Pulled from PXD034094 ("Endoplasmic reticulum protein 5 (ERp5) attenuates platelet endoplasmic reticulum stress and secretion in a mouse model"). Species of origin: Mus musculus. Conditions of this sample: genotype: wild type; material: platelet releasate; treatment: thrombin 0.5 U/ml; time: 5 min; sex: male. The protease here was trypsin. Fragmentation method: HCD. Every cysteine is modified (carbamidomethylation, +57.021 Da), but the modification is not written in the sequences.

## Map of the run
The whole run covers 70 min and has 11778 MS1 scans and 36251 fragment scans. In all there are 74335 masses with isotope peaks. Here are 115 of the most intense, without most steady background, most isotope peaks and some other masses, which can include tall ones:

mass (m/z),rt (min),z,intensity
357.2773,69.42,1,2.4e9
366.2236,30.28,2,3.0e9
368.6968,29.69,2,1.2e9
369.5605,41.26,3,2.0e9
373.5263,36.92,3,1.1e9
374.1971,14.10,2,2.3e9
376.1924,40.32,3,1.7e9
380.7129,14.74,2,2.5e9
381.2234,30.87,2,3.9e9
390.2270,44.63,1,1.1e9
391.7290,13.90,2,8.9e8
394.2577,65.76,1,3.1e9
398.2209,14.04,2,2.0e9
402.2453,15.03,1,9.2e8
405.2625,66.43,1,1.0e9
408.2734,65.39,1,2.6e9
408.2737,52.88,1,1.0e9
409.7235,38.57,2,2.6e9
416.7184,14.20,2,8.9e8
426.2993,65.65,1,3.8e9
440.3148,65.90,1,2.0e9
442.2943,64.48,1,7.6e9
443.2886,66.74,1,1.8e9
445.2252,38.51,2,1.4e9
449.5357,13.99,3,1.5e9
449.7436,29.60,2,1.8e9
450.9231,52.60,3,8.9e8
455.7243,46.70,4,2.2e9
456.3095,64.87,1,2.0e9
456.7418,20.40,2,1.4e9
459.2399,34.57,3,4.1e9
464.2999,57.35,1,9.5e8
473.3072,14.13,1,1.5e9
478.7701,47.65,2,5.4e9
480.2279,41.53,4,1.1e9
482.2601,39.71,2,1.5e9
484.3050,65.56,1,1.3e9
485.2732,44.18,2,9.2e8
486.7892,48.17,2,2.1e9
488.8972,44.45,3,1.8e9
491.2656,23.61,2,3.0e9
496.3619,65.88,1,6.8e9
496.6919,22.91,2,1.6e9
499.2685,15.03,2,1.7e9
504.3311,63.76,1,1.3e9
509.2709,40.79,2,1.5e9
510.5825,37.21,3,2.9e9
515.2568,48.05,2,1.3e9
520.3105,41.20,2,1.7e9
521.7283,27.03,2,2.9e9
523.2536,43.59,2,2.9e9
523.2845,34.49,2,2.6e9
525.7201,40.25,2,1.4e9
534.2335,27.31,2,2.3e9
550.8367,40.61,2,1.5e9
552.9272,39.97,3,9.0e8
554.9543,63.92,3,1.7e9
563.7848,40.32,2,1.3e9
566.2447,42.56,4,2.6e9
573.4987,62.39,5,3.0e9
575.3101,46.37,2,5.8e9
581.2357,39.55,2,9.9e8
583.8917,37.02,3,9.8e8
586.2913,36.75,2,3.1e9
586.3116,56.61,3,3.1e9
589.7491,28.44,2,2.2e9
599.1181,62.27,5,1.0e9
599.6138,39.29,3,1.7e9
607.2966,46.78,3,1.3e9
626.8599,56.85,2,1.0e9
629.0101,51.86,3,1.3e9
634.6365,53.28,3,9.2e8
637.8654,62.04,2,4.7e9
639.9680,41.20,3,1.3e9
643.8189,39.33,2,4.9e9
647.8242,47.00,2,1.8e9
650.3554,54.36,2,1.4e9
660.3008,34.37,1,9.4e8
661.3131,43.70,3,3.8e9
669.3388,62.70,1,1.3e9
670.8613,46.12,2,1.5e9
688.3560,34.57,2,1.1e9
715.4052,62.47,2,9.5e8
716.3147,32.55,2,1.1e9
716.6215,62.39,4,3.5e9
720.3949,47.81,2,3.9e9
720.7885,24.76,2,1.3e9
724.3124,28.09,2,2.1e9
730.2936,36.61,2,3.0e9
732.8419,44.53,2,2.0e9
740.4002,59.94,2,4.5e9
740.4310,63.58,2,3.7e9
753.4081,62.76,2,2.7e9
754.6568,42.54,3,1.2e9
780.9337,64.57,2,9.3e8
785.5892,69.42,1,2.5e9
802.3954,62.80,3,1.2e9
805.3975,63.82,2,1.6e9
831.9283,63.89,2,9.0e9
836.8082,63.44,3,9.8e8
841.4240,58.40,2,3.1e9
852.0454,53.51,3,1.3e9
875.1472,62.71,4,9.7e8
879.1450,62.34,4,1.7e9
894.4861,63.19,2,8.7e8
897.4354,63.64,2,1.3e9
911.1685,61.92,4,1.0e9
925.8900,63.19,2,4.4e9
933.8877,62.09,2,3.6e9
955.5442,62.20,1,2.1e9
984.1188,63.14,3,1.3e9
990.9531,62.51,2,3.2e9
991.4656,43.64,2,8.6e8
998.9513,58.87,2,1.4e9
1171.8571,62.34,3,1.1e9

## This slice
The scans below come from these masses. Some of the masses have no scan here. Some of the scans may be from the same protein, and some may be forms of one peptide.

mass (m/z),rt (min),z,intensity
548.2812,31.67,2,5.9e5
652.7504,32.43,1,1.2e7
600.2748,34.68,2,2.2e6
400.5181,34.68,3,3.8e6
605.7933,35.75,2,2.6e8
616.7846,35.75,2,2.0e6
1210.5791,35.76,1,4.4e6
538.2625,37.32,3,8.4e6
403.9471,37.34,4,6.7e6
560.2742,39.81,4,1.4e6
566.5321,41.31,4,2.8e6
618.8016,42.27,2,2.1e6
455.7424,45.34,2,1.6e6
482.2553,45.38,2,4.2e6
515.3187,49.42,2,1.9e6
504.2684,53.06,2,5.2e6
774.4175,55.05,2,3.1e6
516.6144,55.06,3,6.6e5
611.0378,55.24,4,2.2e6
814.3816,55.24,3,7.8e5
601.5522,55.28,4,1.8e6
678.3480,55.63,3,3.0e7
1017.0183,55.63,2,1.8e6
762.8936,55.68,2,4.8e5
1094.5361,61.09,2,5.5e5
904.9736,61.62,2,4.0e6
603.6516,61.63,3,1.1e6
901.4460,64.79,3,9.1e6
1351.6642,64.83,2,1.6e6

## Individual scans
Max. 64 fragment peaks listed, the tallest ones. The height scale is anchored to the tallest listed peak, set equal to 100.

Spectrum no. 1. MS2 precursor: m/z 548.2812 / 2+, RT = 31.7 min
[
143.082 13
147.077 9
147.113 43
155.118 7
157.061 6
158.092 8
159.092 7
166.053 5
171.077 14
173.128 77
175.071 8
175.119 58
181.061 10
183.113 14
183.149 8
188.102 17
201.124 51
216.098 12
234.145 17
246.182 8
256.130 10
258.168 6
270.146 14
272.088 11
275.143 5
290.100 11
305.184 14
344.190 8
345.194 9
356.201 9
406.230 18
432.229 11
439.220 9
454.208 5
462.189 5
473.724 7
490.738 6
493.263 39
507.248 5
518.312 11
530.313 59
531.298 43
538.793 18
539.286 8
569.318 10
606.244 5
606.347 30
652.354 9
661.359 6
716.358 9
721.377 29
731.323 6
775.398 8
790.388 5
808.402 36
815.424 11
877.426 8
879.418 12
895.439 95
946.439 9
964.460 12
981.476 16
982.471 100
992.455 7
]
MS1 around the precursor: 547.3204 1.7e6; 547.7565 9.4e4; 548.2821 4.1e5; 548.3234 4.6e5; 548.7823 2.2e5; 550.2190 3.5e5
Interpreted peaks: SS-28 internal = 147.08 | y1 = 147.11 | SS-18 internal = 157.06 | a2 = 173.13 | SS internal = 175.07 | b2-18 = 183.11 | b2 = 201.12 | y2 = 234.15 | b3-18 = 270.15 | SSD-18 internal = 272.09 | SSD internal = 290.10 | y3 = 305.18 | y4 = 406.23 | y9-18^2 = 439.22 | y5 = 493.26 | y6 = 606.35 | y7 = 721.38 | y8 = 808.40 | y9-18 = 877.43 | y9 = 895.44 | y10-18 = 964.46 | y10 = 982.47
Peptide call: LSSSDLSTASK
Confidence: 0.99
Source protein: Pregnancy zone protein (Pzp, Q61838)

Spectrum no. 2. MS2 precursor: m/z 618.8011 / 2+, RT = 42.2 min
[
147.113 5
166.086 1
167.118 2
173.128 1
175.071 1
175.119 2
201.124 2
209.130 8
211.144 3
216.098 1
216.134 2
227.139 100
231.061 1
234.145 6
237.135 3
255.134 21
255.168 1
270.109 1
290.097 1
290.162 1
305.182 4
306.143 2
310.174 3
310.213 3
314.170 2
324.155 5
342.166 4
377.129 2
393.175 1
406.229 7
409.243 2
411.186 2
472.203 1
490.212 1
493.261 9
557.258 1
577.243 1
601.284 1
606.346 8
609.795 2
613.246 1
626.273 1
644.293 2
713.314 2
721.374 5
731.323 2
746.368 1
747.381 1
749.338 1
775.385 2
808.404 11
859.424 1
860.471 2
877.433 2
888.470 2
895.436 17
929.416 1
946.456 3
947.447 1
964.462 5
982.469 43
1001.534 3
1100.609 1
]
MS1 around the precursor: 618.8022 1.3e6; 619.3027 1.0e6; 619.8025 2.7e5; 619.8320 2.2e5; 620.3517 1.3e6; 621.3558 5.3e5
Relative to scan 1, this peptide measures about 141.04 Da heavier. Shared peaks include scan 1's y3, y4, y5, y6, y7, y8, y9 and y10. Moved by the same mass: scan 1's b2 to 342.17 (b3 here).
Interpreted peaks: y1 = 147.11 | LS-28 internal = 173.13 | SS internal = 175.07 | LS internal = 201.12 | y2-18 = 216.13 | a2 = 227.14 | y2 = 234.15 | b2 = 255.13 | SSD internal = 290.10 | y3 = 305.18 | a3 = 314.17 | b3-18 = 324.16 | b3 = 342.17 | SSSD internal = 377.13 | y4 = 406.23 | b4-18 = 411.19 | y5 = 493.26 | y6 = 606.35 | parent-18^2 = 609.80 | b6-18 = 613.25 | y7 = 721.37 | y8 = 808.40 | y9-18 = 877.43 | y9 = 895.44 | y10-18 = 964.46 | y10 = 982.47
Peptide call: [Delta:H(2)C(2)]-DLSSSDLSTASK
Confidence: 0.80
Source protein: Pregnancy zone protein (Pzp, Q61838), if the peptide is right

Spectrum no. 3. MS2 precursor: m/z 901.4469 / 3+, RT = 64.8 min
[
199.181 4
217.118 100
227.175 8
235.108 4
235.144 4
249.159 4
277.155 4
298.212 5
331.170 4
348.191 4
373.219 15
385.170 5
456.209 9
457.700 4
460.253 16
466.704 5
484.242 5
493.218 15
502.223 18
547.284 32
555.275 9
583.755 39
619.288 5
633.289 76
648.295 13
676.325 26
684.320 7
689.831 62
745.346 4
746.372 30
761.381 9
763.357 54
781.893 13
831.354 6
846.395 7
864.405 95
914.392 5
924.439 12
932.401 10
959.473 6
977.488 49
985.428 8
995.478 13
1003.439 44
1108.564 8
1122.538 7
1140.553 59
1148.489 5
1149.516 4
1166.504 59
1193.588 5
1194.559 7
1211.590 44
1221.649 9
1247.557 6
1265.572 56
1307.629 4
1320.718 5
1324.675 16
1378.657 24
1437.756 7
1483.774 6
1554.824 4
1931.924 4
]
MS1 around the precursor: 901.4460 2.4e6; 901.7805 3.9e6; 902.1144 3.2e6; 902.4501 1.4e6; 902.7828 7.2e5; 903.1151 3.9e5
Interpreted peaks: LL-28 internal = 199.18 | y2 = 217.12 | LL internal = 227.18 | AY internal = 235.11 | YL-28 internal = 249.16 | YL internal = 277.16 | LLA internal = 298.21 | SSR internal = 331.17 | LAY internal = 348.19 | y3 = 373.22 | PSAE internal = 385.17 | b5 = 456.21 | y4 = 460.25 | PSAEV internal = 484.24 | y5 = 547.28 | b6 = 555.28 | y6 = 676.33 | b7 = 684.32 | y7-18 = 745.35 | y7 = 763.36 | b8 = 831.35 | y8-18 = 846.40 | y8 = 864.41 | b9-18 = 914.39 | b9 = 932.40 | y9-18 = 959.47 | y9 = 977.49 | b10-18 = 985.43 | b10 = 1003.44 | y10-18 = 1122.54 | y10 = 1140.55 | b11-18 = 1148.49 | b11 = 1166.50 | y11-18 = 1193.59 | y11-17 = 1194.56 | y11 = 1211.59 | b12-18 = 1247.56 | b12 = 1265.57 | y12 = 1324.68 | b13 = 1378.66 | y13 = 1437.76
Peptide call: APSAEVEM[Oxidation]TAYVLLAYLTSESSRPT
Confidence: 0.98
Source protein: Pregnancy zone protein (Pzp, Q61838)

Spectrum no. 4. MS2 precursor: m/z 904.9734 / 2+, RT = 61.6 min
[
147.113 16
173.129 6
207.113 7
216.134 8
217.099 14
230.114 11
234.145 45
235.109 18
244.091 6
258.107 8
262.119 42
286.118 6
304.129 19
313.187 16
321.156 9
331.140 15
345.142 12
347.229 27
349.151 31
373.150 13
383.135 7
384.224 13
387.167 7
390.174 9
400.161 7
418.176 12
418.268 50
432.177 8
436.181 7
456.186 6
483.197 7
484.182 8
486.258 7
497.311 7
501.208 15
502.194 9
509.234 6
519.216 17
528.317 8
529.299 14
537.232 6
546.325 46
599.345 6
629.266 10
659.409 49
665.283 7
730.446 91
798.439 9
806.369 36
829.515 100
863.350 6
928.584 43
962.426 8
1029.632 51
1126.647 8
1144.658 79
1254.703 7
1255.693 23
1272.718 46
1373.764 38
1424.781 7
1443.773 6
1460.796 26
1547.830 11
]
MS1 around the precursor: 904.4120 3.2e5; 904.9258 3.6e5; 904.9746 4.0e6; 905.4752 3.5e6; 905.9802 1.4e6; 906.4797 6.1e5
Interpreted peaks: y1 = 147.11 | FS-28 internal = 207.11 | y2-18 = 216.13 | FS-18 internal = 217.10 | TQ internal = 230.11 | y2 = 234.15 | FS internal = 235.11 | QD internal = 244.09 | b3 = 262.12 | ALQ internal = 313.19 | a4 = 321.16 | b4-18 = 331.14 | TQD internal = 345.14 | y3 = 347.23 | b4 = 349.15 | ALQA internal = 384.22 | b5-18 = 418.18 | y4 = 418.27 | b5 = 436.18 | a6 = 509.23 | b6-18 = 519.22 | y5-18 = 528.32 | y5-17 = 529.30 | b6 = 537.23 | y5 = 546.33 | y6 = 659.41 | b7 = 665.28 | y7 = 730.45 | y8 = 829.52 | b9-18 = 863.35 | y9 = 928.58 | b10-18 = 962.43 | y10 = 1029.63 | y11-18 = 1126.65 | y11 = 1144.66 | y12-18 = 1254.70 | y12-17 = 1255.69 | y12 = 1272.72 | y13 = 1373.76 | y14-17 = 1443.77 | y14 = 1460.80 | y15 = 1547.83
Peptide call: GGFSSTQDTVVALQALSK
Confidence: 0.99
Source protein: Pregnancy zone protein (Pzp, Q61838)

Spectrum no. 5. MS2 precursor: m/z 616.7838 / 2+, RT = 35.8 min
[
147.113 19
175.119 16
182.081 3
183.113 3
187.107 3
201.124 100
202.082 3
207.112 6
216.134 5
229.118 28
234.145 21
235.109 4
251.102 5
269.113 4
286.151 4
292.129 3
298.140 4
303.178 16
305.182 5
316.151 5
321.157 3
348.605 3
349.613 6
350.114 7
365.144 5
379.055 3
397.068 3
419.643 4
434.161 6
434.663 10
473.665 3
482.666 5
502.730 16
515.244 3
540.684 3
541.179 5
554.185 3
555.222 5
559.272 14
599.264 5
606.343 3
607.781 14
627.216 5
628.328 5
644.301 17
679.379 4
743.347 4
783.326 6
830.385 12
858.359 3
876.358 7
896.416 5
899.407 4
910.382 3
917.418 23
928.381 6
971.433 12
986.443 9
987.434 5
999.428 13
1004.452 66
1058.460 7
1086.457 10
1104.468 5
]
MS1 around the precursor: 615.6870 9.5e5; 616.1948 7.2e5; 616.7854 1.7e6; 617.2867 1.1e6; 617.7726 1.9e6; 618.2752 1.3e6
Compared with scan 1, this peptide measures about 137.01 Da heavier. Recurring here: scan 1's y1, y2, y3 and y6.
Interpreted peaks: y1 = 147.11 | a2 = 201.12 | y2-18 = 216.13 | b2 = 229.12 | y2 = 234.15 | D[Cation:Na]L internal = 251.10 | b3-18 = 298.14 | y3 = 305.18 | b3 = 316.15 | y10^2 = 502.73 | y11^2 = 559.27 | y6 = 606.34 | parent-18^2 = 607.78 | b6 = 627.22 | y7 = 743.35 | y8 = 830.39 | y9-18 = 899.41 | b9-18 = 910.38 | y9 = 917.42 | b9 = 928.38 | a10 = 971.43 | y10-18 = 986.44 | y10-17 = 987.43 | b10 = 999.43 | y10 = 1004.45 | a11 = 1058.46 | b11 = 1086.46
Peptide call: DLSSSDLSTASK with a sodium ion in place of a proton (+21.982 Da) (unlocalised)
Confidence: 0.90
Source protein: Pregnancy zone protein (Pzp, Q61838)

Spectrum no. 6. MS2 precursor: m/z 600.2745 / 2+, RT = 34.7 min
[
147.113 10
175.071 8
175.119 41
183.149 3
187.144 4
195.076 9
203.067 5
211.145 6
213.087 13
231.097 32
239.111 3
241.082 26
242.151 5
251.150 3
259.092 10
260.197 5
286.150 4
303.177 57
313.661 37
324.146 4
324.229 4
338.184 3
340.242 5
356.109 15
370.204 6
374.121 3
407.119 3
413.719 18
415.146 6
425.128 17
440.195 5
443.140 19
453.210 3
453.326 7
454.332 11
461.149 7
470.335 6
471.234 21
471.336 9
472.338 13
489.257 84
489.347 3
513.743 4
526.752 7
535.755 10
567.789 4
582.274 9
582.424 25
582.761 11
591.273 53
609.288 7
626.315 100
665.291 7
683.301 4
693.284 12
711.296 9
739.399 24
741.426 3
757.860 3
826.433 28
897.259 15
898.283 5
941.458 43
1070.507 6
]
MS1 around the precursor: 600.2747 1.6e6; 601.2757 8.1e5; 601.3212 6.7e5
Interpreted peaks: DS-28 internal = 175.07 | y1 = 175.12 | DS internal = 203.07 | a2 = 231.10 | b2-18 = 241.08 | LH internal = 251.15 | b2 = 259.09 | y2-17 = 286.15 | y2 = 303.18 | y4^2 = 313.66 | HW internal = 324.15 | SLH internal = 338.18 | b3-18 = 356.11 | y5^2 = 370.20 | b3 = 374.12 | y6^2 = 413.72 | b4-18 = 443.14 | DSLH internal = 453.21 | b4 = 461.15 | y7^2 = 471.23 | y3 = 489.26 | y8-18^2 = 526.75 | y8^2 = 535.76 | parent-18^2 = 591.27 | y4-17 = 609.29 | y4 = 626.32 | a6 = 683.30 | b6-18 = 693.28 | b6 = 711.30 | y5 = 739.40 | y6 = 826.43 | y7 = 941.46 | y8 = 1070.51
Peptide call: EEDSLHWQR
Confidence: 0.99
Source protein: Pregnancy zone protein (Pzp, Q61838)

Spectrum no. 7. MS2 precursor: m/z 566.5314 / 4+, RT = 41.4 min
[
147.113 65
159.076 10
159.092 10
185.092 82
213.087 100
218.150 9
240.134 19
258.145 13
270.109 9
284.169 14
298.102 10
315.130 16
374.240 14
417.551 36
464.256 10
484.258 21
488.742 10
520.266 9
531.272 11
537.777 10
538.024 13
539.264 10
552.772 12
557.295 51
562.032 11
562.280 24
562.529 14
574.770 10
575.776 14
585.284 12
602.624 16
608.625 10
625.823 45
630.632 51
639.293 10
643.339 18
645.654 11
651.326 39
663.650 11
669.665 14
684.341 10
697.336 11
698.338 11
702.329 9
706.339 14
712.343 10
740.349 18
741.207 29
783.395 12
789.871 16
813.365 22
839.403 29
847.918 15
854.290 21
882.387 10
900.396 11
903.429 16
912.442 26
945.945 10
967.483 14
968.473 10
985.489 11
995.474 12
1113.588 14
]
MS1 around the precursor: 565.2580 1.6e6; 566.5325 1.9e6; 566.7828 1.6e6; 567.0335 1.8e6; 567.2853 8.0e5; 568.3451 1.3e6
Interpreted peaks: y1 = 147.11 | immonium W = 159.09 | a2 = 185.09 | b2 = 213.09 | y2-17 = 258.15 | PGD internal = 270.11 | y3 = 374.24 | y10^3 = 417.55 | y8^2 = 464.26 | y12^3 = 484.26 | y18^4 = 531.27 | y9^2 = 557.30 | parent-18^4 = 562.03 | parent-17^4 = 562.28 | parent-17^4 isotope = 562.53 | b10^2 = 575.78 | y15^3 = 608.63 | y10^2 = 625.82 | b16^3 = 630.63 | y6 = 643.34 | y16^3 = 651.33 | b17^3 = 663.65 | b6 = 698.34 | b18^3 = 706.34 | y13^2 = 783.40 | b7 = 813.37 | y14-17^2 = 839.40 | y14^2 = 847.92 | b8-18 = 882.39 | b8 = 900.40 | y15-18^2 = 903.43 | y15^2 = 912.44 | y16-18^2 = 967.48 | b9-18 = 995.47 | y9 = 1113.59
Peptide call: [Delta:H(2)C(2)]-DAVKEEDSLHWQRPGDVQK
Confidence: 0.70
Source protein: Pregnancy zone protein (Pzp, Q61838), if the peptide is right

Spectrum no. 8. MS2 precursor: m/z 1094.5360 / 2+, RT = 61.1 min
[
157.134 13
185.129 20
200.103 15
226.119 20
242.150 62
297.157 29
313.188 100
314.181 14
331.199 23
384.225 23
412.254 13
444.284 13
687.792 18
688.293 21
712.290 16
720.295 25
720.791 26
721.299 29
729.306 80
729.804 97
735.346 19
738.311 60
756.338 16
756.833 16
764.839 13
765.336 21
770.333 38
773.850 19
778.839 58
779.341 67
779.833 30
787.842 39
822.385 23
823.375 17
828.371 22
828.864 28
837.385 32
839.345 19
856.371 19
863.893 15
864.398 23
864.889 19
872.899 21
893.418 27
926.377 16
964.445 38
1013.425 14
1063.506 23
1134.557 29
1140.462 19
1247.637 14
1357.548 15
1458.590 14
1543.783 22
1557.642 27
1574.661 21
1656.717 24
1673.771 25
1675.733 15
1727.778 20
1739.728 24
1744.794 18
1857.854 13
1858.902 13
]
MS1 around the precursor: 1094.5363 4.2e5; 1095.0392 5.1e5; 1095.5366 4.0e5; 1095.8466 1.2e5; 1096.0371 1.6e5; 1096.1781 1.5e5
Interpreted peaks: y2-18 = 185.13 | QA internal = 200.10 | LQ internal = 242.15 | y3-18 = 313.19 | y3 = 331.20 | ALQA internal = 384.23 | VALQ internal = 412.25 | y4 = 444.28 | b13^2 = 687.79 | b13^2 isotope = 688.29 | b14-18^2 = 729.31 | b14-17^2 = 729.80 | b14^2 = 738.31 | b15-18^2 = 778.84 | b15-17^2 = 779.34 | b15^2 = 787.84 | b16-18^2 = 828.37 | b16-17^2 = 828.86 | b16^2 = 837.39 | b8-17 = 839.35 | b8 = 856.37 | b17-18^2 = 863.89 | b17-17^2 = 864.40 | b17^2 = 872.90 | b9-17 = 926.38 | b10-17 = 1013.43 | b13-17 = 1357.55 | b14-17 = 1458.59 | b15-17 = 1557.64 | b15 = 1574.66 | b16-17 = 1656.72 | b16 = 1673.77 | b17-17 = 1727.78 | b17 = 1744.79 | b18 = 1857.85
Peptide call: QQNSHGGFSSTQDTVVALQAL
Confidence: 0.90
Source protein: Pregnancy zone protein (Pzp, Q61838)

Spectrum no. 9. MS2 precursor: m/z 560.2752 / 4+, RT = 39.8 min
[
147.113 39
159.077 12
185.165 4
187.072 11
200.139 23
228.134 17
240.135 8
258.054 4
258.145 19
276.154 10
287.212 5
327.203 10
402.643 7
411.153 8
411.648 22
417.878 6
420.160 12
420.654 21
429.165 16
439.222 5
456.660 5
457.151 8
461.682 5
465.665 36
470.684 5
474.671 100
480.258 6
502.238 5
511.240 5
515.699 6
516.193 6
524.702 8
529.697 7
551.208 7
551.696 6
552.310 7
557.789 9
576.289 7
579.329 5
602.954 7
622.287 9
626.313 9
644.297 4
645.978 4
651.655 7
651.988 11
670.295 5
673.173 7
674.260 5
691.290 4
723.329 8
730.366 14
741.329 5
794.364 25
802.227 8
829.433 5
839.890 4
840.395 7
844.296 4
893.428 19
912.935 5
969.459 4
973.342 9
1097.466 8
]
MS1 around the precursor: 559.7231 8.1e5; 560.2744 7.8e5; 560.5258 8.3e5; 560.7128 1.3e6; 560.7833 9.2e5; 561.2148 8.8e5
Interpreted peaks: y1 = 147.11 | a2 = 159.08 | b2 = 187.07 | a3 = 258.15 | y2 = 276.15 | y10^3 = 417.88 | y9^2 = 557.79 | y10^2 = 626.31 | y16^3 = 651.66 | y16^3 isotope = 651.99 | y14-17^2 = 839.89 | y14-17^2 isotope = 840.40 | y15^2 = 912.94 | b9-18 = 969.46
Peptide call: DAVKEEDSLHWQRPGDVQ[Deamidated]K
Confidence: 0.60
Alternative assignments: DAVKEEDSLHWQ[Deamidated]RPGDVQK 0.10
Source protein: Pregnancy zone protein (Pzp, Q61838), if the peptide is right

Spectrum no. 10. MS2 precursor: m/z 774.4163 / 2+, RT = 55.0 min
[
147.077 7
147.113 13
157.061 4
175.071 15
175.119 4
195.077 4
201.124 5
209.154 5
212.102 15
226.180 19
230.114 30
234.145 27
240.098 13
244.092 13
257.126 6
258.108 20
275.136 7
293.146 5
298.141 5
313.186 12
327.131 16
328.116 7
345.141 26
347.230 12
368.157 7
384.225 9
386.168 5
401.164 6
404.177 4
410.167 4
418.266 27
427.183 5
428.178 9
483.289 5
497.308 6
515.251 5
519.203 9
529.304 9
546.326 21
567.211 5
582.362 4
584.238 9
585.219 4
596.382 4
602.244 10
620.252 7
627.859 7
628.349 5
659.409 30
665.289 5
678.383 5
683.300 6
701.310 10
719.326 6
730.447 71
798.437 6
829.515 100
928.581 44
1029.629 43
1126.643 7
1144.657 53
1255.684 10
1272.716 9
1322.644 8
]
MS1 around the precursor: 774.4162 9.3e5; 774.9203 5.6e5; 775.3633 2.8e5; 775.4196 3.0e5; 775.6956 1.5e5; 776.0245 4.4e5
Compared with scan 4, this peptide measures about 261.11 Da lighter. Shared peaks include scan 4's y5, y6, y7, y8, y9, y10, y11 and y12. Shifted by that mass: scan 4's b5 to 175.07 (b2 here), b7 to 404.18 (b4 here).
Interpreted peaks: a2 = 147.08 | y1 = 147.11 | b2-18 = 157.06 | b2 = 175.07 | TV internal = 201.12 | TQ-18 internal = 212.10 | TQ internal = 230.11 | y2 = 234.15 | QD internal = 244.09 | b3-18 = 258.11 | ALQ internal = 313.19 | TQD-18 internal = 327.13 | TQD internal = 345.14 | y3 = 347.23 | ALQA internal = 384.23 | b4-18 = 386.17 | b4 = 404.18 | y4 = 418.27 | b5 = 519.20 | y5 = 546.33 | b6-18 = 602.24 | b6 = 620.25 | y12-18^2 = 627.86 | y12-17^2 = 628.35 | y6 = 659.41 | y13-18^2 = 678.38 | b7-18 = 701.31 | b7 = 719.33 | y7 = 730.45 | y8 = 829.52 | y9 = 928.58 | y10 = 1029.63 | y11-18 = 1126.64 | y11 = 1144.66 | y12-17 = 1255.68 | y12 = 1272.72
Peptide call: SSTQDTVVALQALSK
Confidence: 0.99
Source protein: Pregnancy zone protein (Pzp, Q61838)

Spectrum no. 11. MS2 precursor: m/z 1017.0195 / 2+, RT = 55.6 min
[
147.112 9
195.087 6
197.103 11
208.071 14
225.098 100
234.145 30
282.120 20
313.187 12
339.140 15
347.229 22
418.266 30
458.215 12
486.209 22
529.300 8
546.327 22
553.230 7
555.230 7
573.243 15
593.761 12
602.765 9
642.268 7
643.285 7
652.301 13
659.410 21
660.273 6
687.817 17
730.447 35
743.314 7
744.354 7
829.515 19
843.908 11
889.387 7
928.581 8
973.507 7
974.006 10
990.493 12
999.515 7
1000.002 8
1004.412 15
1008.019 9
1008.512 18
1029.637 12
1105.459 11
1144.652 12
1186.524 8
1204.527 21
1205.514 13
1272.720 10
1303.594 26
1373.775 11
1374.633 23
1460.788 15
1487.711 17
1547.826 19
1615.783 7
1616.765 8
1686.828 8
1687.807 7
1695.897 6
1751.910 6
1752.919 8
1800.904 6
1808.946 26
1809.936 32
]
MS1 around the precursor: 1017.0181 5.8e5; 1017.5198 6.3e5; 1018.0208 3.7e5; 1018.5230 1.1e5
Against scan 4, the neutral mass is about 224.09 Da heavier. Shared peaks include scan 4's y8, y9, y10, y11, y12, y13, y14 and y15. Shifted by that mass: that scan's b3 to 486.21 (b5 here), b4 to 573.24 (b6 here), b5 to 660.27 (b7 here), b7 to 889.39 (b9 here).
Interpreted peaks: y1 = 147.11 | HG internal = 195.09 | a2 = 197.10 | b2 = 225.10 | y2 = 234.15 | b3 = 282.12 | ALQ internal = 313.19 | b4 = 339.14 | y3 = 347.23 | y4 = 418.27 | a5 = 458.22 | b5 = 486.21 | y5-17 = 529.30 | y5 = 546.33 | b11^2 = 553.23 | b6-18 = 555.23 | b6 = 573.24 | b12-18^2 = 593.76 | b12^2 = 602.77 | b7-18 = 642.27 | b13-18^2 = 643.29 | b13^2 = 652.30 | y6 = 659.41 | b7 = 660.27 | b14^2 = 687.82 | y7 = 730.45 | b8-18 = 743.31 | b15^2 = 744.35 | y8 = 829.52 | b17^2 = 843.91 | b9 = 889.39 | y9 = 928.58 | y19^2 = 973.51 | y19^2 isotope = 974.01 | b10 = 1004.41 | parent-18^2 = 1008.02 | parent-17^2 = 1008.51 | y10 = 1029.64 | b11 = 1105.46 | y11 = 1144.65 | b12-18 = 1186.52 | b12 = 1204.53 | y12 = 1272.72 | b13 = 1303.59 | y13 = 1373.78 | b14 = 1374.63 | y14 = 1460.79 | b15 = 1487.71 | y15 = 1547.83 | b16 = 1615.78 | b17 = 1686.83 | y17 = 1751.91 | y17 isotope = 1752.92 | y18 = 1808.95 | y18 isotope = 1809.94
Peptide call: SHGGFSSTQDTVVALQALSK
Confidence: 0.99
Source protein: Pregnancy zone protein (Pzp, Q61838)

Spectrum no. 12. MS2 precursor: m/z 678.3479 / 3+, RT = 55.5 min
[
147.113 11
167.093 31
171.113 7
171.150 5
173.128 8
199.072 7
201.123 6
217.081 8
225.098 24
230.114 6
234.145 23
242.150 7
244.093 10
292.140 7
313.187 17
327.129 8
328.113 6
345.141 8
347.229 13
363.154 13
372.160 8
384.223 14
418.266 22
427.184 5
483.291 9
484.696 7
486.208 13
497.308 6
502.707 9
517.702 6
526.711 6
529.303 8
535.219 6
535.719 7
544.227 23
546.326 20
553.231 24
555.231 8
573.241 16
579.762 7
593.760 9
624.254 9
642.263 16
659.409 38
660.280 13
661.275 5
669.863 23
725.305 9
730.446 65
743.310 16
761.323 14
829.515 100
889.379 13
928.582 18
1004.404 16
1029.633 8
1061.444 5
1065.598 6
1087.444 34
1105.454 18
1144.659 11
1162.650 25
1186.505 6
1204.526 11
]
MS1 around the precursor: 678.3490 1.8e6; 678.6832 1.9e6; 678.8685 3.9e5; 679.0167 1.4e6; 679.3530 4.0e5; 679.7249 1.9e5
The same neutral mass as scan 11, in a different charge state and at about the same time. The peaks in common include that scan's y4, y5, y6, y7, y8, y9, y10 and y11.
Interpreted peaks: y1 = 147.11 | VA internal = 171.11 | DT-18 internal = 199.07 | y4-17^2 = 201.12 | DT internal = 217.08 | b2 = 225.10 | TQ internal = 230.11 | y2 = 234.15 | LQ internal = 242.15 | QD internal = 244.09 | ALQ internal = 313.19 | TQD-18 internal = 327.13 | TQD internal = 345.14 | y3 = 347.23 | b8-18^2 = 372.16 | ALQA internal = 384.22 | y4 = 418.27 | b5 = 486.21 | b10^2 = 502.71 | y5-17 = 529.30 | b11-18^2 = 544.23 | y5 = 546.33 | b11^2 = 553.23 | b6-18 = 555.23 | b6 = 573.24 | b12-18^2 = 593.76 | b7-18 = 642.26 | y6 = 659.41 | b7 = 660.28 | y7 = 730.45 | b8-18 = 743.31 | b8 = 761.32 | y8 = 829.52 | b9 = 889.38 | y9 = 928.58 | b10 = 1004.40 | y10 = 1029.63 | b11-18 = 1087.44 | b11 = 1105.45 | y11 = 1144.66 | b12-18 = 1186.51 | b12 = 1204.53
Peptide call: SHGGFSSTQDTVVALQALSK
Confidence: 0.99
Source protein: Pregnancy zone protein (Pzp, Q61838)

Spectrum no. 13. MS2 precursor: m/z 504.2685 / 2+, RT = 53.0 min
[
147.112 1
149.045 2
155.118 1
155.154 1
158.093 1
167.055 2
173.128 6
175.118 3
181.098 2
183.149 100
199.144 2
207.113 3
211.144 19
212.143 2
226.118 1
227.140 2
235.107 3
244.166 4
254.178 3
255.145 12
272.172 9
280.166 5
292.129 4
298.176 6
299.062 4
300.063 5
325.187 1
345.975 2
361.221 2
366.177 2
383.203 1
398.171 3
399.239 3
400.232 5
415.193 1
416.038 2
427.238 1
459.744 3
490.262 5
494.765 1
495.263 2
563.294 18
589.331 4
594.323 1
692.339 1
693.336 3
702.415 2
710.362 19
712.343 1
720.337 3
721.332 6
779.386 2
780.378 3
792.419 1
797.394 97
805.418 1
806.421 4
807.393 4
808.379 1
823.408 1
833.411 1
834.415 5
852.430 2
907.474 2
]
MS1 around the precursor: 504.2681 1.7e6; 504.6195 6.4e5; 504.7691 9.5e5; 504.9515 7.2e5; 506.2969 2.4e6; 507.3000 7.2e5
Interpreted peaks: y1-17 = 158.09 | y1 = 175.12 | a2 = 183.15 | SF-28 internal = 207.11 | b2 = 211.14 | QP internal = 226.12 | SF internal = 235.11 | y2-17 = 255.15 | y2 = 272.17 | b3-18 = 280.17 | YQ internal = 292.13 | b3 = 298.18 | y3-17 = 383.20 | SFY internal = 398.17 | y3 = 400.23 | b4-18 = 427.24 | parent-18^2 = 495.26 | y4 = 563.29 | y5-17 = 693.34 | y5 = 710.36 | y6-18 = 779.39 | y6 = 797.39 | a7 = 805.42 | b7 = 833.41
Peptide call: [Delta:H(2)C(2)]-ALSFYQPR
Confidence: 0.85
Source protein: Pregnancy zone protein (Pzp, Q61838)

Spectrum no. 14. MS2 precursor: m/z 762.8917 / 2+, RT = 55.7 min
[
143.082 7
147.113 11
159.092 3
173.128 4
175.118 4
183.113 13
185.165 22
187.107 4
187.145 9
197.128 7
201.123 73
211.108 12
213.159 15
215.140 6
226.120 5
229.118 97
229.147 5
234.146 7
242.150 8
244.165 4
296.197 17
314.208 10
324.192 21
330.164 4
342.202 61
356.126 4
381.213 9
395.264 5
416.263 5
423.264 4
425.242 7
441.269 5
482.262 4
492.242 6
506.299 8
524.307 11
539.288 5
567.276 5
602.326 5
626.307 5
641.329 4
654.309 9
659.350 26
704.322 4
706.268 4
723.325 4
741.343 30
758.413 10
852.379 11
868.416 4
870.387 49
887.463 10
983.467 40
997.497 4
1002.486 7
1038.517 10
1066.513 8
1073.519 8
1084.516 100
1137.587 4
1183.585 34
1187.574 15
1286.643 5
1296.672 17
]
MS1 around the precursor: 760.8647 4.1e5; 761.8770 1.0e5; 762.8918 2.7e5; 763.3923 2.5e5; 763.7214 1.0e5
Interpreted peaks: y1 = 147.11 | VL-28 internal = 185.17 | TI-28 internal = 187.15 | TI-18 internal = 197.13 | a2 = 201.12 | b2-18 = 211.11 | VL internal = 213.16 | TI internal = 215.14 | b2 = 229.12 | y2 = 234.15 | a3 = 314.21 | b3-18 = 324.19 | IES internal = 330.16 | b3 = 342.20 | y3 = 381.21 | b4-18 = 423.26 | b4 = 441.27 | y4 = 482.26 | y9^2 = 492.24 | b5-18 = 524.31 | y5 = 539.29 | y6 = 654.31 | y7-18 = 723.33 | y7 = 741.34 | y8-18 = 852.38 | y8 = 870.39 | y9 = 983.47 | y10-18 = 1066.51 | y10 = 1084.52 | y11 = 1183.59 | y12 = 1296.67
Peptide call: EVLVTIESS[Formyl]GTFSK
Confidence: 0.60
Alternative assignments: EVLVTIES[Formyl]SGTFSK 0.20; EVLVTIESSGT[Formyl]FSK 0.05
Source protein: Pregnancy zone protein (Pzp, Q61838)

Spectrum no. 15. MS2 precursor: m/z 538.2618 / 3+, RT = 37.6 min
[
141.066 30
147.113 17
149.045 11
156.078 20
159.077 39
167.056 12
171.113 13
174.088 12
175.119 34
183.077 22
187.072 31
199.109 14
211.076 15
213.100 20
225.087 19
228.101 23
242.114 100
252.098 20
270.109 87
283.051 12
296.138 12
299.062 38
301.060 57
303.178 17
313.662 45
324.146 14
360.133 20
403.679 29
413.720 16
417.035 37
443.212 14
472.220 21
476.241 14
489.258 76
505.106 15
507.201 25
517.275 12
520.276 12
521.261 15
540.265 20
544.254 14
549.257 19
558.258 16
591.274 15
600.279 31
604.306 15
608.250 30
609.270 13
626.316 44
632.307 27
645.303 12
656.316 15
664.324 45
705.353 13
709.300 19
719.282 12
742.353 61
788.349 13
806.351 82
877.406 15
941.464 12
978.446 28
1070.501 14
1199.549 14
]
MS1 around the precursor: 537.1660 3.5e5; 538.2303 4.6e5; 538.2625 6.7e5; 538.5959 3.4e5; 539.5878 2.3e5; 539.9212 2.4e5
Compared with scan 6, the neutral mass is about 413.23 Da heavier. Shared peaks include that scan's y1, y2, y3, y4, y4^2, y6^2, y7 and y8.
Interpreted peaks: a2 = 159.08 | y1 = 175.12 | b2 = 187.07 | b4-17^2 = 199.11 | y2 = 303.18 | y4^2 = 313.66 | y6^2 = 413.72 | y11^3 = 476.24 | y3 = 489.26 | y9-18^2 = 591.27 | y9^2 = 600.28 | y4 = 626.32 | y10^2 = 664.32 | y7 = 941.46 | y8 = 1070.50 | y9 = 1199.55
Peptide call: DAVKEEDSLHWQR
Confidence: 0.99
Source protein: Pregnancy zone protein (Pzp, Q61838)

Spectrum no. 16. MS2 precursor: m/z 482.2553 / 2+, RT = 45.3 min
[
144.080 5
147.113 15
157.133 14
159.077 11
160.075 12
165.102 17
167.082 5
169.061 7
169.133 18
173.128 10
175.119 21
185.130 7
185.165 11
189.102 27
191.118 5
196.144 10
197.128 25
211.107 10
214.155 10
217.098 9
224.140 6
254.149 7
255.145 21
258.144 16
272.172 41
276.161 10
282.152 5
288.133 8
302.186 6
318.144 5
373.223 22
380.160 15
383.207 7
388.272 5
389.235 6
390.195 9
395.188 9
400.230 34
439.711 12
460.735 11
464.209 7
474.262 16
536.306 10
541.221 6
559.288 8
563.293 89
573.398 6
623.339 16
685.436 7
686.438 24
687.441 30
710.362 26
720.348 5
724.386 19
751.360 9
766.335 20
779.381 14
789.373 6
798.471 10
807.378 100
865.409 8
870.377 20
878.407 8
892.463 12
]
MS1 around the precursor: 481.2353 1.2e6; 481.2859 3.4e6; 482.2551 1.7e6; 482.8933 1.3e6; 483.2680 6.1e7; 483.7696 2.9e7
Relative to scan 13, this peptide measures about 44.03 Da lighter. Shared peaks include scan 13's y1, y2, y3, y4 and y5. Moved by the same mass: scan 13's b3 to 254.15.
Interpreted peaks: a2 = 157.13 | y1 = 175.12 | b2 = 185.13 | b3 = 254.15 | y2-17 = 255.15 | y2 = 272.17 | y4^2 = 282.15 | S[Dehydrated]FY internal = 380.16 | b4-18 = 383.21 | y6^2 = 390.20 | y3 = 400.23 | y4 = 563.29 | y5 = 710.36 | y6 = 779.38 | y7 = 892.46
Peptide call: ALS[Dehydrated]FYQPR
Confidence: 0.90
Source protein: Pregnancy zone protein (Pzp, Q61838)

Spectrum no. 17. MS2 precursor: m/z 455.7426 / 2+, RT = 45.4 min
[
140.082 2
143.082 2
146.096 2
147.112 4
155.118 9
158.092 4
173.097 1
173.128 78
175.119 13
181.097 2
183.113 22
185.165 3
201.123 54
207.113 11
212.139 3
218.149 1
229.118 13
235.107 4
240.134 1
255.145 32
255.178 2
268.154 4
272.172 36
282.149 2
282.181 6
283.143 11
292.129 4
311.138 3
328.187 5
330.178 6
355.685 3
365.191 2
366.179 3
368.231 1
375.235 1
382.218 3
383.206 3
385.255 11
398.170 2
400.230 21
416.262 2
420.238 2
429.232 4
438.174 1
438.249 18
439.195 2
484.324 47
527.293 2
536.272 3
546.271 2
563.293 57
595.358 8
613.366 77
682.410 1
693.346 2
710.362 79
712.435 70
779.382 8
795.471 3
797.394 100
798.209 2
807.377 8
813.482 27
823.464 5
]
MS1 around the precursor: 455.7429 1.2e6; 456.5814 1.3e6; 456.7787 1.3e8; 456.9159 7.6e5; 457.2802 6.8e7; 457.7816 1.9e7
Compared with scan 16, this peptide measures about 53.03 Da lighter. Recurring here: that scan's y1, y2, y3, y4, y4^2 and y5. Shifted by that mass: scan 16's b3 to 201.12 (b2 here).
Interpreted peaks: y1-17 = 158.09 | a2 = 173.13 | y1 = 175.12 | b2-18 = 183.11 | b2 = 201.12 | SF-28 internal = 207.11 | SF internal = 235.11 | y2-17 = 255.15 | y2 = 272.17 | y4^2 = 282.15 | FY-28 internal = 283.14 | YQ internal = 292.13 | FY internal = 311.14 | b3-18 = 330.18 | y5^2 = 355.69 | y3-18 = 382.22 | y3-17 = 383.21 | SFY internal = 398.17 | y3 = 400.23 | FYQ internal = 439.20 | y4-17 = 546.27 | y4 = 563.29 | y5 = 710.36 | y6-18 = 779.38 | y6 = 797.39
Peptide call: LSFYQPR
Confidence: 0.99
Source protein: Pregnancy zone protein (Pzp, Q61838)

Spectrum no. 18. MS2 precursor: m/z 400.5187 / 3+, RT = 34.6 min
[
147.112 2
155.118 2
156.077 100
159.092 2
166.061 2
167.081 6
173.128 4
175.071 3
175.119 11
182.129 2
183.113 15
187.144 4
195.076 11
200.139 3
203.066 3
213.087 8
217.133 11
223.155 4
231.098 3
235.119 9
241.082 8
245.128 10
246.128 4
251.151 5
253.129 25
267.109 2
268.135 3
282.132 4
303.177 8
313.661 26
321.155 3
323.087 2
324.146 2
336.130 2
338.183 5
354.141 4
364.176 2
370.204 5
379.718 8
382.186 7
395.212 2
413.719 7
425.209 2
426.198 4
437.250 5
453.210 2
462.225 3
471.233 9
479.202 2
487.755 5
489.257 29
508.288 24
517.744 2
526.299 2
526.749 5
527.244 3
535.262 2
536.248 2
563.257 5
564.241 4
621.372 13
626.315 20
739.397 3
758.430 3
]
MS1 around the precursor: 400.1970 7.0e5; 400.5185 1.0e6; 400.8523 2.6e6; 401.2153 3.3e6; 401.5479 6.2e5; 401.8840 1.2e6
Same neutral mass as scan 6, at another charge and at about the same time. Recurring here: that scan's y2, y3, y4, y4^2, y5, y5^2, y6^2 and y7^2.
Interpreted peaks: immonium W = 159.09 | y1 = 175.12 | a2 = 231.10 | b2-18 = 241.08 | y2 = 303.18 | y4^2 = 313.66 | SLH internal = 338.18 | y5^2 = 370.20 | y6^2 = 413.72 | DSLH internal = 453.21 | y7-18^2 = 462.23 | y7^2 = 471.23 | y3 = 489.26 | y8-18^2 = 526.75 | y8-17^2 = 527.24 | y4 = 626.32 | y5 = 739.40
Peptide call: EEDSLHWQR
Confidence: 0.99
Source protein: Pregnancy zone protein (Pzp, Q61838)

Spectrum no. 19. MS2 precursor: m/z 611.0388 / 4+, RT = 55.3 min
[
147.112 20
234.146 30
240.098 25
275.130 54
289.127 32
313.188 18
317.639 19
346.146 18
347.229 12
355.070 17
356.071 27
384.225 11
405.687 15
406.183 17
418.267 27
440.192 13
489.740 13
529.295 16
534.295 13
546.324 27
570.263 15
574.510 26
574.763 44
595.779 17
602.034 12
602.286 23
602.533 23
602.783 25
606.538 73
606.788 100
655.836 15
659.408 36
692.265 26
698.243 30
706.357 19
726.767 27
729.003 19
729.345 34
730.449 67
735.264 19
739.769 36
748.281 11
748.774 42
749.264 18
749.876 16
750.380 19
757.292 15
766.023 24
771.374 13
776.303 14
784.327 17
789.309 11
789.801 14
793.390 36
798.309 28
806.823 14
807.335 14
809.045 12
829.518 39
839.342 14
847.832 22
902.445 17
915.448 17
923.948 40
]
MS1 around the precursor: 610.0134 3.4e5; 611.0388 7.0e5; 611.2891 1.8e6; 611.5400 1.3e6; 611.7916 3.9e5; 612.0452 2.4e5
Compared with scan 11, this peptide measures about 408.10 Da heavier. Shared peaks include that scan's y1, y2, y3, y4, y5, y6, y7 and y8. Shifted by that mass, divided by the ion's charge: scan 11's b11^2 to 757.29 (b14^2 here), b12^2 to 806.82 (b15^2 here).
Interpreted peaks: y1 = 147.11 | y2 = 234.15 | b2-17 = 240.10 | b5-18^2 = 289.13 | ALQ internal = 313.19 | b6-18^2 = 317.64 | b7-18^2 = 346.15 | y3 = 347.23 | ALQA internal = 384.23 | y4 = 418.27 | b4-18 = 440.19 | y5-17 = 529.30 | y5 = 546.32 | parent-18^4 = 606.54 | parent-17^4 = 606.79 | y12^2 = 655.84 | y6 = 659.41 | b7-17 = 692.27 | b13-17^2 = 698.24 | y13^2 = 706.36 | y21^3 = 729.00 | y7 = 730.45 | b14-18^2 = 748.28 | b14-17^2 = 748.77 | y14^2 = 749.88 | y14^2 isotope = 750.38 | b14^2 = 757.29 | y15^2 = 793.39 | b15-17^2 = 798.31 | b15^2 = 806.82 | y8 = 829.52 | b8-17 = 839.34 | b16-17^2 = 847.83 | y18-17^2 = 915.45 | y18^2 = 923.95
Peptide call: QQNSHGGFSSTQDTVVALQALSK + a calcium ion in place of two protons (+37.947 Da) (site open)
Confidence: 0.90
Source protein: Pregnancy zone protein (Pzp, Q61838)

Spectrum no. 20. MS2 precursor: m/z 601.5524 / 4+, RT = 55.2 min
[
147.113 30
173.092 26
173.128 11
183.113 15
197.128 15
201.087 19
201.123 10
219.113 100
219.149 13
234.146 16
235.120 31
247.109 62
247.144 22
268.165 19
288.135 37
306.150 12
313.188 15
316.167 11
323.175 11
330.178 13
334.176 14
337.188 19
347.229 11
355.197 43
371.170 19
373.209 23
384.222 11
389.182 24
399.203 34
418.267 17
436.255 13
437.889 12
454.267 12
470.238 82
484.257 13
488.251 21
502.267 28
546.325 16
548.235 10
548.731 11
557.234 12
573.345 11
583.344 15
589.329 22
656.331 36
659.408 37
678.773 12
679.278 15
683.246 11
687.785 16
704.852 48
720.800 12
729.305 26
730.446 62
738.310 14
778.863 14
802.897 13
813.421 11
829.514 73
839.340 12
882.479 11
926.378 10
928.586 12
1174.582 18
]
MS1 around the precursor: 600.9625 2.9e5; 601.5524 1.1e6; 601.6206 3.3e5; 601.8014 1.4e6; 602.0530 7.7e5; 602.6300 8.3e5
Relative to scan 19, the neutral mass is about 37.95 Da lighter. The peaks in common include scan 19's y1, y2, y3, y4, y5, y6, y7 and y8. Moved by the same mass, divided by the ion's charge: scan 19's b14^2 to 738.31.
Interpreted peaks: y1 = 147.11 | y4-17^2 = 201.12 | y2 = 234.15 | ALQ internal = 313.19 | y3 = 347.23 | b3 = 371.17 | ALQA internal = 384.22 | y4 = 418.27 | y5 = 546.33 | b11-18^2 = 557.23 | y6 = 659.41 | b13-17^2 = 679.28 | b13^2 = 687.79 | b14-18^2 = 729.31 | y7 = 730.45 | b14^2 = 738.31 | y8 = 829.51 | b8-17 = 839.34 | b9-17 = 926.38 | y9 = 928.59
Peptide call: QQNSHGGFSSTQDTVVALQALSK
Confidence: 0.99
Source protein: Pregnancy zone protein (Pzp, Q61838)

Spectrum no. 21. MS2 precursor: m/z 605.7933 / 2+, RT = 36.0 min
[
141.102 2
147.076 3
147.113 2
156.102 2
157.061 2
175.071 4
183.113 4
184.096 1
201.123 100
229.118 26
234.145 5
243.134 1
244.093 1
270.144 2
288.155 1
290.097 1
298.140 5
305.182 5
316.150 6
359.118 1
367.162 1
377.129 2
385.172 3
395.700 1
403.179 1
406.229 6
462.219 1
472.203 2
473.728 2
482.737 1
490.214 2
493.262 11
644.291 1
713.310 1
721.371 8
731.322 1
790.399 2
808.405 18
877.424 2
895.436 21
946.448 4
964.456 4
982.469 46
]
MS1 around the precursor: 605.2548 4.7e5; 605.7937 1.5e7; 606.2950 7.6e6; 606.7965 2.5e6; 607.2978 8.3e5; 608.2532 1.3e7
Against scan 5, the neutral mass is about 21.98 Da lighter. Recurring here: scan 5's b2, b3, y1, y2 and y3. Shifted by that mass: scan 5's y7 to 721.37, y8 to 808.41, y9 to 895.44, y10 to 982.47.
Interpreted peaks: SS-28 internal = 147.08 | y1 = 147.11 | SS-18 internal = 157.06 | SS internal = 175.07 | a2 = 201.12 | b2 = 229.12 | y2 = 234.15 | a3 = 288.16 | SSD internal = 290.10 | b3-18 = 298.14 | y3 = 305.18 | b3 = 316.15 | SSSD internal = 377.13 | b4-18 = 385.17 | y8-18^2 = 395.70 | b4 = 403.18 | y4 = 406.23 | a5 = 462.22 | b5-18 = 472.20 | y10-18^2 = 482.74 | b5 = 490.21 | y5 = 493.26 | y7 = 721.37 | y8-18 = 790.40 | y8 = 808.41 | y9-18 = 877.42 | y9 = 895.44 | y10-18 = 964.46 | y10 = 982.47
Peptide call: DLSSSDLSTASK
Confidence: 0.99
Source protein: Pregnancy zone protein (Pzp, Q61838)

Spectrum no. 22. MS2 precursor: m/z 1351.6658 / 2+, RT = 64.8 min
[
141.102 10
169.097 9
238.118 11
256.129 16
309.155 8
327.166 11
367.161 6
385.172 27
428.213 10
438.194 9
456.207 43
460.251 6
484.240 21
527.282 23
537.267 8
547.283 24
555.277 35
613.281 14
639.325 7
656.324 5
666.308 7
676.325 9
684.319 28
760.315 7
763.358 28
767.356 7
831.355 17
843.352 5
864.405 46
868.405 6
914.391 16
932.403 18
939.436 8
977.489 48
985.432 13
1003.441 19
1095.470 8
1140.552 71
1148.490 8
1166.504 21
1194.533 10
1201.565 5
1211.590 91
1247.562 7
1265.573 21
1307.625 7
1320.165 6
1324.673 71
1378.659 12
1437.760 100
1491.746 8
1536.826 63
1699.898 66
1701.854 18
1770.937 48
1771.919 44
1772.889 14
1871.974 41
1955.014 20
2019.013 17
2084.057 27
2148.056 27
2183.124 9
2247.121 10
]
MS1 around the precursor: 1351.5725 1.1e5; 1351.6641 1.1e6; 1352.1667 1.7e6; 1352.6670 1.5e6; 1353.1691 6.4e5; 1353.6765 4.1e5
The same neutral mass as scan 3, in a different charge state and at about the same time. Shared peaks include that scan's y6, y7, y8, y9, y10, y11, y12 and y13.
Interpreted peaks: a2 = 141.10 | b2 = 169.10 | b3-18 = 238.12 | b3 = 256.13 | b4-18 = 309.16 | b4 = 327.17 | PSAE internal = 385.17 | a5 = 428.21 | b5-18 = 438.19 | b5 = 456.21 | y4 = 460.25 | PSAEV internal = 484.24 | a6 = 527.28 | b6-18 = 537.27 | y5 = 547.28 | b6 = 555.28 | PSAEVE internal = 613.28 | a7 = 656.32 | b7-18 = 666.31 | y6 = 676.33 | b7 = 684.32 | y7 = 763.36 | b8-64 = 767.36 | b8 = 831.36 | y8 = 864.41 | b9-64 = 868.41 | b9-18 = 914.39 | b9 = 932.40 | b10-64 = 939.44 | y9 = 977.49 | b10-18 = 985.43 | b10 = 1003.44 | y10 = 1140.55 | b11-18 = 1148.49 | b11 = 1166.50 | b12-64 = 1201.57 | y11 = 1211.59 | b12-18 = 1247.56 | b12 = 1265.57 | y12 = 1324.67 | b13 = 1378.66 | y13 = 1437.76 | b14 = 1491.75 | y14 = 1536.83 | y15 = 1699.90 | y16 = 1770.94 | y17 = 1871.97 | y18-64 = 1955.01 | y18 = 2019.01 | y19-64 = 2084.06 | y19 = 2148.06 | y20-64 = 2183.12 | y20 = 2247.12
Peptide call: APSAEVEM[Oxidation]TAYVLLAYLTSESSRPT
Confidence: 0.99
Source protein: Pregnancy zone protein (Pzp, Q61838)

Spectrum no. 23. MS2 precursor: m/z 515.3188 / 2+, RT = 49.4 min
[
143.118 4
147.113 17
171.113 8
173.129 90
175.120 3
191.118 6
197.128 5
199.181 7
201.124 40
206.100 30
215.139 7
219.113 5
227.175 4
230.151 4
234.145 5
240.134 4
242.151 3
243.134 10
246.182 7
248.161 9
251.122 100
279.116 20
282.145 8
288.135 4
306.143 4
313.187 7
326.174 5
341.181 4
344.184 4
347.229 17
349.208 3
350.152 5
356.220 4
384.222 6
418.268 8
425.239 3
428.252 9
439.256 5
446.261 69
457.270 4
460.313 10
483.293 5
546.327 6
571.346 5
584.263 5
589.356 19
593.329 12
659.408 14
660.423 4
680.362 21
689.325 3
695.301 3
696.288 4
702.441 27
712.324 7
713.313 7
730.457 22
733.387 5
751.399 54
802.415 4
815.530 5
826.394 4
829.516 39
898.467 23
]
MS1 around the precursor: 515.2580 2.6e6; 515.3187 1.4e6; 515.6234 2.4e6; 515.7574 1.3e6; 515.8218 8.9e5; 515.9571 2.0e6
Compared with scan 10, the neutral mass is about 518.19 Da lighter. The peaks in common include that scan's y1, y2, y3, y4, y5, y6 and y8.
Interpreted peaks: y1 = 147.11 | a2 = 173.13 | b2 = 201.12 | y2 = 234.15 | ALQ internal = 313.19 | y3 = 347.23 | ALQA internal = 384.22 | y4 = 418.27 | y5 = 546.33 | y6 = 659.41 | y8 = 829.52
Peptide call: TVVALQALSK
Confidence: 0.99
Source protein: Pregnancy zone protein (Pzp, Q61838)

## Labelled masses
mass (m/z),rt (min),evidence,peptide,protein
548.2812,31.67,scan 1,LSSSDLSTASK,Pzp
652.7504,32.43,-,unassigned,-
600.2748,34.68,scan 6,EEDSLHWQR,Pzp
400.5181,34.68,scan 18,EEDSLHWQR,Pzp
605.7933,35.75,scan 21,DLSSSDLSTASK,Pzp
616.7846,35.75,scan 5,"DLSSSDLSTASK plus a sodium ion in place of a proton (+21.982 Da), site not determined",Pzp
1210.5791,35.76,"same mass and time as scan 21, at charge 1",DLSSSDLSTASK,Pzp
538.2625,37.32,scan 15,DAVKEEDSLHWQR,Pzp
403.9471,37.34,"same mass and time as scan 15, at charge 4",DAVKEEDSLHWQR,Pzp
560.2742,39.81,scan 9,DAVKEEDSLHWQRPGDVQ[Deamidated]K (uncertain),"Pzp, if the peptide is right"
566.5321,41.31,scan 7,[Delta:H(2)C(2)]-DAVKEEDSLHWQRPGDVQK (uncertain),"Pzp, if the peptide is right"
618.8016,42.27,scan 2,[Delta:H(2)C(2)]-DLSSSDLSTASK (uncertain),"Pzp, if the peptide is right"
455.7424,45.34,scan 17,LSFYQPR,Pzp
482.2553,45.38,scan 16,ALS[Dehydrated]FYQPR,Pzp
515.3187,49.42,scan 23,TVVALQALSK,Pzp
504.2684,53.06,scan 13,[Delta:H(2)C(2)]-ALSFYQPR,Pzp
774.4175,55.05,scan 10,SSTQDTVVALQALSK,Pzp
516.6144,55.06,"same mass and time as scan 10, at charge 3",SSTQDTVVALQALSK,Pzp
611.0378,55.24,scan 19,"QQNSHGGFSSTQDTVVALQALSK, carrying a calcium ion in place of two protons (+37.947 Da) at an undetermined site",Pzp
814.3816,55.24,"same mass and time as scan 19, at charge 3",QQNSHGGFSSTQDTVVALQALSK + a calcium ion in place of two protons (+37.947 Da) (site open),Pzp
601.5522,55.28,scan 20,QQNSHGGFSSTQDTVVALQALSK,Pzp
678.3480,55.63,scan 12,SHGGFSSTQDTVVALQALSK,Pzp
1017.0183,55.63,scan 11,SHGGFSSTQDTVVALQALSK,Pzp
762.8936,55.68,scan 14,EVLVTIESS[Formyl]GTFSK (site uncertain),Pzp
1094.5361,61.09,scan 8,QQNSHGGFSSTQDTVVALQAL,Pzp
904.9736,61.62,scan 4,GGFSSTQDTVVALQALSK,Pzp
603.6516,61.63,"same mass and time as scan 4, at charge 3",GGFSSTQDTVVALQALSK,Pzp
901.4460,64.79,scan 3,APSAEVEM[Oxidation]TAYVLLAYLTSESSRPT,Pzp
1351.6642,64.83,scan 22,APSAEVEM[Oxidation]TAYVLLAYLTSESSRPT,Pzp

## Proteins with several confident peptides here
- Scans 1, 3, 4, 5, 6, 8, 10, 11, 12, 13, 14, 15, 16, 17, 18, 19, 20, 21, 22 and 23: 14 peptides of Pregnancy zone protein (Pzp, Q61838). These scans cover residues 1185-1197, 1206-1238, 1240-1251, 1259-1281 and 1293-1306 of its 1495 residues. Scans 2, 7 and 9 may belong here too.